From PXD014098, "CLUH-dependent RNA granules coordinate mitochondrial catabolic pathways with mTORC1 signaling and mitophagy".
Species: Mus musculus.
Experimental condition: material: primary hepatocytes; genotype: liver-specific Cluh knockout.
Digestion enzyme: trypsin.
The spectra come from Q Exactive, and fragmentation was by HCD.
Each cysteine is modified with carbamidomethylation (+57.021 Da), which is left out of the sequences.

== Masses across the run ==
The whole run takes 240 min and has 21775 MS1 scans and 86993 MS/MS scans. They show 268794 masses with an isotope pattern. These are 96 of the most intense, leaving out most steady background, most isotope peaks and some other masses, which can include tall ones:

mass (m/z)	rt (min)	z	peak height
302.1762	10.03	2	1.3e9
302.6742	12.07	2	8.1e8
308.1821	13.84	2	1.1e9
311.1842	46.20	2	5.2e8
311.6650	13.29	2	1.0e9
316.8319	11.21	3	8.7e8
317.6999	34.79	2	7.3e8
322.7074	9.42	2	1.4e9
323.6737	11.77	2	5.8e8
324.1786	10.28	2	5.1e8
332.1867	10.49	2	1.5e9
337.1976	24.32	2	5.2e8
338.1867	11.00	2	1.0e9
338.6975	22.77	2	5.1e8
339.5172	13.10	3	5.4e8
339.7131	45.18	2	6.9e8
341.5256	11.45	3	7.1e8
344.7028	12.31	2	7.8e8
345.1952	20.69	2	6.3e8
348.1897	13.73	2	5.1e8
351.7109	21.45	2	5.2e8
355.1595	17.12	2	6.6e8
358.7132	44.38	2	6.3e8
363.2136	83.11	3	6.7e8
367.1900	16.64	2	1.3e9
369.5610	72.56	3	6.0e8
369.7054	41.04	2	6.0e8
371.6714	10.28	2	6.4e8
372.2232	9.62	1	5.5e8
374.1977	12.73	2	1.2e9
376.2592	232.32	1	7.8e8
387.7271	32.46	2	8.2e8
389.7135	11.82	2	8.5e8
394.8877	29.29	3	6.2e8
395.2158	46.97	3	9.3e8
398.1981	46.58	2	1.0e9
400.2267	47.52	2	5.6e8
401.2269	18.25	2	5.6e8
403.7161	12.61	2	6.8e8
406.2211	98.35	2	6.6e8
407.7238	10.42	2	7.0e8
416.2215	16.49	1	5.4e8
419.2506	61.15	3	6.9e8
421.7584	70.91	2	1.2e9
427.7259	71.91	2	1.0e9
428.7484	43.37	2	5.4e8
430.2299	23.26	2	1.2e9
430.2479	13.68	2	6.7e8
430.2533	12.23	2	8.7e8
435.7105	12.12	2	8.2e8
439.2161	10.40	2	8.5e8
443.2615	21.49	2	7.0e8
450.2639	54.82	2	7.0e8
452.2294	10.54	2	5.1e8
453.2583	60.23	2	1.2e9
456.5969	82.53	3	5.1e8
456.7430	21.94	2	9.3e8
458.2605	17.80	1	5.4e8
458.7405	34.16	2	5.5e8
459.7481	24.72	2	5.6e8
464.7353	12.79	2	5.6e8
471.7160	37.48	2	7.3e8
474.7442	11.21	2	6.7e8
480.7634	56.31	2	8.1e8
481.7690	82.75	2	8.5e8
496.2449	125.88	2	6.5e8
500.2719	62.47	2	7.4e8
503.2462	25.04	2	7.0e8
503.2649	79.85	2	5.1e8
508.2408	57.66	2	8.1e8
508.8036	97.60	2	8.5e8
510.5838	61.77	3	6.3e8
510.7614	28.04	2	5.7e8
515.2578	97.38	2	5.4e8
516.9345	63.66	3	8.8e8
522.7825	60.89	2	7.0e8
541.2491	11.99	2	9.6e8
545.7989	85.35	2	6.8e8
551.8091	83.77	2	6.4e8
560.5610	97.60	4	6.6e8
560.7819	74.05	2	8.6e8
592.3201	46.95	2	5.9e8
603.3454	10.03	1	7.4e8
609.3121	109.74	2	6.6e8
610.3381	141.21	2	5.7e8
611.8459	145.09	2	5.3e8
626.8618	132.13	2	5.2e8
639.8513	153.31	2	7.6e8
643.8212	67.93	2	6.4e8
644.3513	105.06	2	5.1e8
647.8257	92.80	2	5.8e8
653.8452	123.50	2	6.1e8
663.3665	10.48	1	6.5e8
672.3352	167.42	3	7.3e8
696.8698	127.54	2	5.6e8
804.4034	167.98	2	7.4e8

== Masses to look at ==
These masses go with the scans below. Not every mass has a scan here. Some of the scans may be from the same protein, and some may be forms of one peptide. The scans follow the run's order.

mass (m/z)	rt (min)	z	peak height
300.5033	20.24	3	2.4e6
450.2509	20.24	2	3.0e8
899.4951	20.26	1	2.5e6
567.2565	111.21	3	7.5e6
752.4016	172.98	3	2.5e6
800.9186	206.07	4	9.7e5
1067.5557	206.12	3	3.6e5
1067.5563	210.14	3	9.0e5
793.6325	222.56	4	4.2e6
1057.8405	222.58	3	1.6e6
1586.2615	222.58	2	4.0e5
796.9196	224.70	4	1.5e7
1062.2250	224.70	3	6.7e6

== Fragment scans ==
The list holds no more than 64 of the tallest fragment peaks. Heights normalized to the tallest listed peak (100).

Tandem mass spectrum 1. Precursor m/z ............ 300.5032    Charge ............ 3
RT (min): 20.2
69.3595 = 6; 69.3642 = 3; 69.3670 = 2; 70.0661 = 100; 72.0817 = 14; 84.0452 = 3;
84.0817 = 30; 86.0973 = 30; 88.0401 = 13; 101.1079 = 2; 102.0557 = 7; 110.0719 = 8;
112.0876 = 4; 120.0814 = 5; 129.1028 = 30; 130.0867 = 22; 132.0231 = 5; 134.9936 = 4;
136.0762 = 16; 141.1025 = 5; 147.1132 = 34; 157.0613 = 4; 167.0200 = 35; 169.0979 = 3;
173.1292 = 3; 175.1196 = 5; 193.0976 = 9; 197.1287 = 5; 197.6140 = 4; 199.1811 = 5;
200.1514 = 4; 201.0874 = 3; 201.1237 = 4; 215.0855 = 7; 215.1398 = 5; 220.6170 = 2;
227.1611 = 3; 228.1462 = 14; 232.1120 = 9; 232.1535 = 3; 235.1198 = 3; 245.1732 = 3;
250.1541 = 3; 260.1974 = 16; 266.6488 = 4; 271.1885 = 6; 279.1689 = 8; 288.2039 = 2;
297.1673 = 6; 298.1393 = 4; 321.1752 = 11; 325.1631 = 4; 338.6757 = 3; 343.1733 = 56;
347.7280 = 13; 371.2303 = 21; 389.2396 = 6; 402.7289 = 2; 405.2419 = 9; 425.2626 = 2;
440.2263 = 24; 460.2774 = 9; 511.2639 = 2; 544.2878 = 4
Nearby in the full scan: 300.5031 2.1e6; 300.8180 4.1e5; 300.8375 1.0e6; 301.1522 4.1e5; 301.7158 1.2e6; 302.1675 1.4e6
Assigned peaks: {"imm P": 70.0661, "imm E-H2O": 84.0452, "imm K-NH3": 84.0817, "imm L/I": 86.0973, "imm D": 88.0401, "imm K": 101.1079, "imm E": 102.0557, "imm R-NH3": 112.0876, "y1-H2O": 129.1028, "y1-NH3": 130.0867, "internal-PA-CO": 141.1025, "y1": 147.1132, "internal-PA": 169.0979, "a2": 200.1514, "internal-AE": 201.0874, "b4++": 220.6170, "b2": 228.1462, "y2": 260.1974, "y5++": 279.1689, "internal-PAE": 298.1393, "b3-H2O": 325.1631, "b3": 343.1733, "y3-H2O": 371.2303, "y3": 389.2396, "b4": 440.2263, "y4": 460.2774, "b5": 511.2639}
Assignment: RADPAELK
Posterior probability: 0.99
Next best: none in contention
From: Electrogenic aspartate/glutamate antiporter SLC25A13, mitochondrial (Slc25a13, Q9QXX4)

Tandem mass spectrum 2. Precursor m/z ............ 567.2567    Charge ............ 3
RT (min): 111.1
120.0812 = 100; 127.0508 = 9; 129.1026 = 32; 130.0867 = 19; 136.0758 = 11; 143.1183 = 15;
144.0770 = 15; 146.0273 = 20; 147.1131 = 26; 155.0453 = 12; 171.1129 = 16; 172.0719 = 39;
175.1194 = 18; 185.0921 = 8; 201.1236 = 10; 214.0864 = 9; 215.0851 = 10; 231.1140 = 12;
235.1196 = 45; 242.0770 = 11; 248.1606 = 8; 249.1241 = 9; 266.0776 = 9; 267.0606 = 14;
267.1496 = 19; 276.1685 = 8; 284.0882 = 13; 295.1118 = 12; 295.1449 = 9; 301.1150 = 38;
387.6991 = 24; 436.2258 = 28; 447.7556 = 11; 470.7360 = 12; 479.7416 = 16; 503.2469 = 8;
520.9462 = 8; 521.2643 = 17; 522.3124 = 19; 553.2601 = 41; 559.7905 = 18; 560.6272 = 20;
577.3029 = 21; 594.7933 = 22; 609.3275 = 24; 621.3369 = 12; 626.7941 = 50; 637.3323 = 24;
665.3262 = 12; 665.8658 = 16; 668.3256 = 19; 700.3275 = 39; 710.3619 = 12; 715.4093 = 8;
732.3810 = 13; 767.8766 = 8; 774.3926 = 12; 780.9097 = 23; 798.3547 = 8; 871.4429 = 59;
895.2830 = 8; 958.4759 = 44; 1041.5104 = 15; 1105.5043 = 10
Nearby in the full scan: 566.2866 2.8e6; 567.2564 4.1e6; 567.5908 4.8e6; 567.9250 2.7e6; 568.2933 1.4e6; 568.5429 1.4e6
Assigned peaks: {"imm F": 120.0812, "a2": 144.0770, "b2-NH3": 155.0453, "b2": 172.0719, "y1": 175.1194, "internal-SP": 185.0921, "internal-VT": 201.1236, "internal-PH": 235.1196, "internal-FF-CO": 267.1496, "y2": 276.1685, "b3-NH3": 284.0882, "internal-FM(+15.99)": 295.1118, "internal-FF": 295.1449, "b3": 301.1150, "y6++": 387.6991, "y7++": 436.2258, "y8-H2O++": 470.7360, "y8++": 479.7416, "y9-CH4SO++": 521.2643, "y9++": 553.2601, "y10-CH4SO++": 594.7933, "y10++": 626.7941, "y5": 637.3323, "y11-CH4SO++": 668.3256, "y11++": 700.3275, "y6": 774.3926, "y7": 871.4429, "y8": 958.4759, "y9-CH4SO": 1041.5104, "y9": 1105.5043}
Assignment: NGEFFM(+15.99)SPHDFVTR
Posterior probability: 0.99
Next best: none in contention
From: Electrogenic aspartate/glutamate antiporter SLC25A13, mitochondrial (Slc25a13, Q9QXX4)

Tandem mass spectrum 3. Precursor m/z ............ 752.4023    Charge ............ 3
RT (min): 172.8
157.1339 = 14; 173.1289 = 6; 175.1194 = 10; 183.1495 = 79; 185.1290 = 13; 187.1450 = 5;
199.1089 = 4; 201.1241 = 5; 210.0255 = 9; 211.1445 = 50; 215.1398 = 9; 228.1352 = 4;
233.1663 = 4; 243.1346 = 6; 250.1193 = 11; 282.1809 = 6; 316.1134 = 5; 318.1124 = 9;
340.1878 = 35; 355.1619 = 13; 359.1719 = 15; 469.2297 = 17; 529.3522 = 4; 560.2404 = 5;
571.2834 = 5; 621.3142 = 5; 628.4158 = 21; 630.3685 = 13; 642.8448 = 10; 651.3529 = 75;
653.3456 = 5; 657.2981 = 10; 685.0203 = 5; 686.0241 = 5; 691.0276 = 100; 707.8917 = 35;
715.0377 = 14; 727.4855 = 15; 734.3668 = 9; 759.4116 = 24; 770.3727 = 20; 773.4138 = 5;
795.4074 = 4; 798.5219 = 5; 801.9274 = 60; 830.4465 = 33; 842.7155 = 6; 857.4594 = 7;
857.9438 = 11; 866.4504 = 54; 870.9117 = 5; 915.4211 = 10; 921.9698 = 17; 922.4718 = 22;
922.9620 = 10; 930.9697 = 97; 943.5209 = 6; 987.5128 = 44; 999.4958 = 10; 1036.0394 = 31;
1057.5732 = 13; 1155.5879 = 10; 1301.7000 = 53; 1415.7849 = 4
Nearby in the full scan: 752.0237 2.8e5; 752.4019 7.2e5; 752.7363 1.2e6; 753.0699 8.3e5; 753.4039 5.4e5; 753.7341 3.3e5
Assigned peaks: {"a2": 157.1339, "internal-PL-CO": 183.1495, "b2": 185.1290, "internal-PL": 211.1445, "internal-LE-CO": 215.1398, "internal-NL": 228.1352, "internal-LE": 243.1346, "b3": 282.1809, "internal-EEG": 316.1134, "internal-EGM": 318.1124, "internal-PLE": 340.1878, "internal-PFN": 359.1719, "internal-PLEE": 469.2297, "y5": 630.3685, "y11-NH3++": 642.8448, "y11++": 651.3529, "b6": 653.3456, "y18+++": 691.0276, "y12++": 707.8917, "y6": 759.4116, "y13++": 773.4138, "y14++": 801.9274, "y7": 830.4465, "y15-NH3++": 857.9438, "y15++": 866.4504, "y16-H2O++": 921.9698, "y16-H2O++ isotope": 922.4718, "y16++": 930.9697, "y8": 943.5209, "y17++": 987.5128, "y18++": 1036.0394, "y9": 1057.5732, "y11": 1301.7000}
Assignment: IAPLEEGMLPFNLAEAQRQK
Posterior probability: 0.99
Next best: none in contention
From: a variant or close relative of Electrogenic aspartate/glutamate antiporter SLC25A13, mitochondrial (Slc25a13, Q9QXX4)

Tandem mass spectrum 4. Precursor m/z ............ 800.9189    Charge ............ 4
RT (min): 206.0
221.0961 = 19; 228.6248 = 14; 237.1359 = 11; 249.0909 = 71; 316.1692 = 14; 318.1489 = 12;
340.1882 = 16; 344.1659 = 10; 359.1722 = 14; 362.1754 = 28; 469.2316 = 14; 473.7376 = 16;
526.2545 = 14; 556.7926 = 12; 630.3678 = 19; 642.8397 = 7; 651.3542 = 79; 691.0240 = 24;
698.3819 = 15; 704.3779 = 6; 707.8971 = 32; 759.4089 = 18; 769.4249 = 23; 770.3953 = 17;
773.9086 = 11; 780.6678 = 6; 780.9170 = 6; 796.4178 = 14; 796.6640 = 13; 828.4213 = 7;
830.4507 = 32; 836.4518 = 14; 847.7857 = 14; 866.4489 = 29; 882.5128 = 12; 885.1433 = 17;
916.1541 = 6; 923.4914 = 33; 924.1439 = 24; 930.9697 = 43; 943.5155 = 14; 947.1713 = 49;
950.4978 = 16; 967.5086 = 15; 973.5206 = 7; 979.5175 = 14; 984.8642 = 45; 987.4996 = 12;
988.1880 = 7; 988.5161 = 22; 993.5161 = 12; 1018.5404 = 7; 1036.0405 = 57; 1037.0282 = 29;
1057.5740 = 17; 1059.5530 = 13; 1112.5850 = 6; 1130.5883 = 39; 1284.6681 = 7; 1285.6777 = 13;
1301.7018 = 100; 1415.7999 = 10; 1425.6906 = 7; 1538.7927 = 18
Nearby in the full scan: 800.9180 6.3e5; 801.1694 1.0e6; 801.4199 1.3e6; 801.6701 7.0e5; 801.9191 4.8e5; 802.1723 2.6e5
Relative to scan 3, the neutral mass is about 945.46 Da heavier. Recurring here: that scan's y11, y11++, y12++, y15++, y16++, y17++, y18++ and y18+++. Shifted by that mass: that scan's b2 to 1130.5883 (b10 here).
Assigned peaks: {"a2": 221.0961, "b2": 249.0909, "internal-PLE": 340.1882, "b3-H2O": 344.1659, "internal-PFN": 359.1722, "b3": 362.1754, "internal-PLEE": 469.2316, "b8++": 473.7376, "internal-PLEEG": 526.2545, "b10-H2O++": 556.7926, "y5": 630.3678, "y11-NH3++": 642.8397, "y11++": 651.3542, "y18+++": 691.0240, "y12++": 707.8971, "y6": 759.4089, "precursor-H2O++++": 796.4178, "precursor-NH3++++": 796.6640, "b15++": 828.4213, "y7": 830.4507, "y15++": 866.4489, "y23+++": 885.1433, "y24+++": 923.4914, "y16++": 930.9697, "y25+++": 947.1713, "y26+++": 984.8642, "y17++": 987.4996, "y27+++": 1018.5404, "y18++": 1036.0405, "y9": 1057.5740, "b9": 1059.5530, "b10-H2O": 1112.5850, "b10": 1130.5883, "y11-NH3": 1284.6681, "y11": 1301.7018}
Assignment: M(+15.99)TLADIERIAPLEEGMLPFNLAEAQRQK
Posterior probability: 0.99
Next best: none in contention
From: a variant or close relative of Electrogenic aspartate/glutamate antiporter SLC25A13, mitochondrial (Slc25a13, Q9QXX4)

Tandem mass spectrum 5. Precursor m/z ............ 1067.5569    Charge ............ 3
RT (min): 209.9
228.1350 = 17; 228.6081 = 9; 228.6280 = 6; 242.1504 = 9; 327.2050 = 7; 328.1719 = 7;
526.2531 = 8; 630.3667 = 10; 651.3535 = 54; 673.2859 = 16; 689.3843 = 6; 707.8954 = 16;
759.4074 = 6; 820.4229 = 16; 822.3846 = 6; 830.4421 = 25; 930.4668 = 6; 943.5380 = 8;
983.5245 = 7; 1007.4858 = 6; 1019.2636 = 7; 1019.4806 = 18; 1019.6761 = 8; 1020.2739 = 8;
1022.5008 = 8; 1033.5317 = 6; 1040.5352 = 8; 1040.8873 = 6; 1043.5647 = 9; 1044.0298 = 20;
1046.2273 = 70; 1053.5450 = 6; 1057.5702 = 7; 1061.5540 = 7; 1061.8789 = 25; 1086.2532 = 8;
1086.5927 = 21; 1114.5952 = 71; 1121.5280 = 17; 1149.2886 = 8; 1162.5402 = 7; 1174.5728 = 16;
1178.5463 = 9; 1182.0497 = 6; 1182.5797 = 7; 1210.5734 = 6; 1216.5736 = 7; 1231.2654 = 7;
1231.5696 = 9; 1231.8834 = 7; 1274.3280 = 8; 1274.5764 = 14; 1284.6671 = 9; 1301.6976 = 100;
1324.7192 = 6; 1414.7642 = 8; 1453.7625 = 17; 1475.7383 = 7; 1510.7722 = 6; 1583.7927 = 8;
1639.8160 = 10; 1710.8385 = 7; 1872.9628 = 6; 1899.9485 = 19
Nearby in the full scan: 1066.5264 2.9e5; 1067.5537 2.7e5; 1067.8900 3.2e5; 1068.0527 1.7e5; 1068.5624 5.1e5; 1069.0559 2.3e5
The same neutral mass as scan 4, in a different charge state, but 4 min later. A modification may sit on another residue here, which would move the fragments between the two sites. Shared peaks include scan 4's y5, y6, y7, y9, y11, y11++ and y12++.
Assigned peaks: {"internal-NL": 228.1350, "b3-H2O": 328.1719, "y5": 630.3667, "y11++": 651.3535, "internal-PLEEGM(+15.99)": 673.2859, "y12++": 707.8954, "y6": 759.4074, "b15++": 820.4229, "y7": 830.4421, "b8": 930.4668, "y8": 943.5380, "y9-NH3": 1040.5352, "b9": 1043.5647, "y18++": 1044.0298, "y9": 1057.5702, "precursor-H2O+++": 1061.5540, "precursor-NH3+++": 1061.8789, "a10": 1086.5927, "b10": 1114.5952, "y11-NH3": 1284.6671, "y11": 1301.6976, "b12": 1324.7192, "y12": 1414.7642, "b13": 1453.7625, "b15": 1639.8160, "b17": 1899.9485}
Assignment: MTLADIERIAPLEEGM(+15.99)LPFNLAEAQRQK
Posterior probability: 0.90
Next best: none in contention
From: a variant or close relative of Electrogenic aspartate/glutamate antiporter SLC25A13, mitochondrial (Slc25a13, Q9QXX4)

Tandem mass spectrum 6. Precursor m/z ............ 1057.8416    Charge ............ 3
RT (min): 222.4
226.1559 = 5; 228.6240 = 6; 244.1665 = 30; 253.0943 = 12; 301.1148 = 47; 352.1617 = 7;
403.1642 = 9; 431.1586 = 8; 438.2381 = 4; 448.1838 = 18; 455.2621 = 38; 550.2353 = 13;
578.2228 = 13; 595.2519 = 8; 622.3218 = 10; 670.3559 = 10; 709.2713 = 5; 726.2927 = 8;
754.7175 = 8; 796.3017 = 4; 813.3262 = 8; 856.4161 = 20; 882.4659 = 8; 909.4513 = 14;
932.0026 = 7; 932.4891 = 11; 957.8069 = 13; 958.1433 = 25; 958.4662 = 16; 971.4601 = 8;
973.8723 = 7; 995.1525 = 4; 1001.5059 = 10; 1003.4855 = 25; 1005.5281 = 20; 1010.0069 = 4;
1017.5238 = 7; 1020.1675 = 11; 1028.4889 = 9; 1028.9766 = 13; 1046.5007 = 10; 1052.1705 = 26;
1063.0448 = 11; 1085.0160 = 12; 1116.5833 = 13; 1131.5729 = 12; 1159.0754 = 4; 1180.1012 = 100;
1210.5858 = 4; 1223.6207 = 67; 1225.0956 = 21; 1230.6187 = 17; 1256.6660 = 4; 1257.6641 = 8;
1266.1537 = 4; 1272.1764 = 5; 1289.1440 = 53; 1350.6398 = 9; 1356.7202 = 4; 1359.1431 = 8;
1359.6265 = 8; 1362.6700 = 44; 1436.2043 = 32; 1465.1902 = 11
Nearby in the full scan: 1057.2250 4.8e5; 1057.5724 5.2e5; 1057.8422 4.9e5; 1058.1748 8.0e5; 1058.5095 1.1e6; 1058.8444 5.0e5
Compared with scan 2, the neutral mass is about 1471.75 Da heavier. Recurring here: that scan's b3. Shifted by that mass, divided by the ion's charge: scan 2's y9++ to 1289.1440 (y22++ here), y10++ to 1362.6700 (y23++ here), y11++ to 1436.2043 (y24++ here).
Assigned peaks: {"y2-H2O": 226.1559, "y2": 244.1665, "internal-HD": 253.0943, "b3": 301.1148, "b4-NH3": 431.1586, "y4-NH3": 438.2381, "b4": 448.1838, "y4": 455.2621, "b5-NH3": 578.2228, "b5": 595.2519, "y6": 670.3559, "b6-NH3": 709.2713, "b6": 726.2927, "b7-NH3": 796.3017, "b7": 813.3262, "y8": 856.4161, "y15++": 882.4659, "y16++": 932.0026, "y24+++": 957.8069, "y24+++ isotope": 958.1433, "b16++": 971.4601, "y9": 1003.4855, "y17++": 1005.5281, "b17++": 1028.4889, "precursor-NH3+++": 1052.1705, "y18++": 1063.0448, "b18++": 1085.0160, "y10": 1116.5833, "y19++": 1131.5729, "y20++": 1180.1012, "y21++": 1223.6207, "y11": 1230.6187, "y22++": 1289.1440, "b23++": 1359.1431, "y23++": 1362.6700, "y24++": 1436.2043}
Assignment: NGEFFMSPHDFVTRYLNIFGESQPNPK
Posterior probability: 0.99
Next best: none in contention
From: Electrogenic aspartate/glutamate antiporter SLC25A13, mitochondrial (Slc25a13, Q9QXX4)

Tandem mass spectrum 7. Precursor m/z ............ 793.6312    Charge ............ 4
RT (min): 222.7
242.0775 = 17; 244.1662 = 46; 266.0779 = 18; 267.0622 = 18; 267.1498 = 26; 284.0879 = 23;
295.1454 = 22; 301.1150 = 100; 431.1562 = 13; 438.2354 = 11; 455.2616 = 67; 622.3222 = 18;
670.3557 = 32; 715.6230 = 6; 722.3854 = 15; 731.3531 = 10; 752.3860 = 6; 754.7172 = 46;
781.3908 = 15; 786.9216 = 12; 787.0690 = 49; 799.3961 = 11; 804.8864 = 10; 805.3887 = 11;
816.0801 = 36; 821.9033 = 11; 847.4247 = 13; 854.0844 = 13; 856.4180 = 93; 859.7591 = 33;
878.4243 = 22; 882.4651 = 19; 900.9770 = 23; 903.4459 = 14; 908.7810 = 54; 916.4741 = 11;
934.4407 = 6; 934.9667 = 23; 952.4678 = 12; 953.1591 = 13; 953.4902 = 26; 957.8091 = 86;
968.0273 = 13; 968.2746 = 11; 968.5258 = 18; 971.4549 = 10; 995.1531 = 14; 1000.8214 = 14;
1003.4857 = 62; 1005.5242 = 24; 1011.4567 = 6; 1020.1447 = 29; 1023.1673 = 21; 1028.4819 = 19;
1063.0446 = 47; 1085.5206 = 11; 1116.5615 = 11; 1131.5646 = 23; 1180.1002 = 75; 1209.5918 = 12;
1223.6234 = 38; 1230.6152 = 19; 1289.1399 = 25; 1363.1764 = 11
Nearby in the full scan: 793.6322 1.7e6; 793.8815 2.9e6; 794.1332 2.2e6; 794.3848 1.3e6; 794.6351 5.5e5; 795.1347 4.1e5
Same neutral mass as scan 6, at another charge and at about the same time. Shared peaks include scan 6's y15++, y17++, y18++, y19++, y20++, y21++, y22++ and y24+++.
Assigned peaks: {"y2": 244.1662, "internal-FF-CO": 267.1498, "b3-NH3": 284.0879, "internal-FF": 295.1454, "b3": 301.1150, "b4-NH3": 431.1562, "y4-NH3": 438.2354, "y4": 455.2616, "y6": 670.3557, "y19+++": 754.7172, "y7-H2O": 781.3908, "y20+++": 787.0690, "y7": 799.3961, "y21+++": 816.0801, "y8": 856.4180, "y22+++": 859.7591, "y15++": 882.4651, "y23+++": 908.7810, "y24+++": 957.8091, "b16++": 971.4549, "y25+++": 1000.8214, "y9": 1003.4857, "y17++": 1005.5242, "b17++": 1028.4819, "y18++": 1063.0446, "y10": 1116.5615, "y19++": 1131.5646, "y20++": 1180.1002, "y21++": 1223.6234, "y11": 1230.6152, "y22++": 1289.1399}
Assignment: NGEFFMSPHDFVTRYLNIFGESQPNPK
Posterior probability: 0.99
Next best: none in contention
From: Electrogenic aspartate/glutamate antiporter SLC25A13, mitochondrial (Slc25a13, Q9QXX4)

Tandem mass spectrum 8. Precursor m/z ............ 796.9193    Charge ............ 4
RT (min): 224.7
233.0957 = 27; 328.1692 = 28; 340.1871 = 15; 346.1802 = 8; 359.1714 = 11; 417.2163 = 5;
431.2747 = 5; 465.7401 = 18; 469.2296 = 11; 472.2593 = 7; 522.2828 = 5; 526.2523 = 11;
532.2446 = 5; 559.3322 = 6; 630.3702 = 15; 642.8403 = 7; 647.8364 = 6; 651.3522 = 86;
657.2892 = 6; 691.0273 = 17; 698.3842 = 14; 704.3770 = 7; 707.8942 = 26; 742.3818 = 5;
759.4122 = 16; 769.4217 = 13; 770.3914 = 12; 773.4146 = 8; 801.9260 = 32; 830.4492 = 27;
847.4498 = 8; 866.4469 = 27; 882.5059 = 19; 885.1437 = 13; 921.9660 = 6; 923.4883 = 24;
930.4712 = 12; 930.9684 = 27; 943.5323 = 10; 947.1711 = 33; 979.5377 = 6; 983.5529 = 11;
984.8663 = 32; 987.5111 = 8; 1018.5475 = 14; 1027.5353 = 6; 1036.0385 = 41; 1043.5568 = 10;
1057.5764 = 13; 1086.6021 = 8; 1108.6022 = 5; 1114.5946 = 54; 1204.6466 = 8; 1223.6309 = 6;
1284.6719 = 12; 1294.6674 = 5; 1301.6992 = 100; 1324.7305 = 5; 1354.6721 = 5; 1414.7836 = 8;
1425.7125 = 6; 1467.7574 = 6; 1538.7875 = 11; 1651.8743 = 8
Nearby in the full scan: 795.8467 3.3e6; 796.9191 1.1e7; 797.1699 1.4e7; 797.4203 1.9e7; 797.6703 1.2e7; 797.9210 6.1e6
Relative to scan 4, this peptide measures about 16.00 Da lighter. Shared peaks include scan 4's y17++, y18++, y18+++, y23+++, y24+++, y25+++, y26+++ and y27+++. Moved by the same mass, divided by the ion's charge: that scan's b2 to 233.0957, b3 to 346.1802, b8++ to 465.7401, b9 to 1043.5568, b10 to 1114.5946.
Assigned peaks: {"b2": 233.0957, "b3-H2O": 328.1692, "internal-PLE": 340.1871, "b3": 346.1802, "internal-PFN": 359.1714, "b4": 417.2163, "y3": 431.2747, "b8++": 465.7401, "internal-PLEE": 469.2296, "internal-LPFN": 472.2593, "b9++": 522.2828, "internal-PLEEG": 526.2523, "b5": 532.2446, "y4": 559.3322, "y5": 630.3702, "y11-NH3++": 642.8403, "y11++": 651.3522, "internal-PLEEGM": 657.2892, "y18+++": 691.0273, "y12++": 707.8942, "y6-NH3": 742.3818, "y6": 759.4122, "y13++": 773.4146, "y14++": 801.9260, "y7": 830.4492, "y22+++": 847.4498, "y15++": 866.4469, "y23+++": 885.1437, "y16-H2O++": 921.9660, "y24+++": 923.4883, "b8": 930.4712, "y16++": 930.9684, "y8": 943.5323, "y25+++": 947.1711, "y26+++": 984.8663, "y17++": 987.5111, "y27+++": 1018.5475, "y18++": 1036.0385, "b9": 1043.5568, "y9": 1057.5764, "a10": 1086.6021, "b10": 1114.5946, "y10": 1204.6466, "y11-NH3": 1284.6719, "y11": 1301.6992, "b12": 1324.7305, "y12": 1414.7836}
Assignment: MTLADIERIAPLEEGMLPFNLAEAQRQK
Posterior probability: 0.99
Next best: none in contention
From: a variant or close relative of Electrogenic aspartate/glutamate antiporter SLC25A13, mitochondrial (Slc25a13, Q9QXX4)

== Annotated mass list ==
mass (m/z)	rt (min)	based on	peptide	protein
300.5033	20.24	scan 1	RADPAELK	Slc25a13
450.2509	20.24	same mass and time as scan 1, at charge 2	RADPAELK	Slc25a13
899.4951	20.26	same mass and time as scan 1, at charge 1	RADPAELK	Slc25a13
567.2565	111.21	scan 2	NGEFFM(+15.99)SPHDFVTR	Slc25a13
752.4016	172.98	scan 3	IAPLEEGMLPFNLAEAQRQK	a variant or close relative of Slc25a13
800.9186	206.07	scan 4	M(+15.99)TLADIERIAPLEEGMLPFNLAEAQRQK	a variant or close relative of Slc25a13
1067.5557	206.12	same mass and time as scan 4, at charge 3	M(+15.99)TLADIERIAPLEEGMLPFNLAEAQRQK	a variant or close relative of Slc25a13
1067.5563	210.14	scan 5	MTLADIERIAPLEEGM(+15.99)LPFNLAEAQRQK	a variant or close relative of Slc25a13
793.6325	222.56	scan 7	NGEFFMSPHDFVTRYLNIFGESQPNPK	Slc25a13
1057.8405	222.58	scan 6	NGEFFMSPHDFVTRYLNIFGESQPNPK	Slc25a13
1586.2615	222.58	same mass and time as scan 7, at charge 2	NGEFFMSPHDFVTRYLNIFGESQPNPK	Slc25a13
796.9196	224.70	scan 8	MTLADIERIAPLEEGMLPFNLAEAQRQK	a variant or close relative of Slc25a13
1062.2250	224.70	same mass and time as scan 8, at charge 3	MTLADIERIAPLEEGMLPFNLAEAQRQK	a variant or close relative of Slc25a13

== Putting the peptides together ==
- Scans 1, 2, 3, 4, 5, 6, 7 and 8: 5 peptides of Electrogenic aspartate/glutamate antiporter SLC25A13, mitochondrial (Slc25a13, Q9QXX4) or of its close relatives.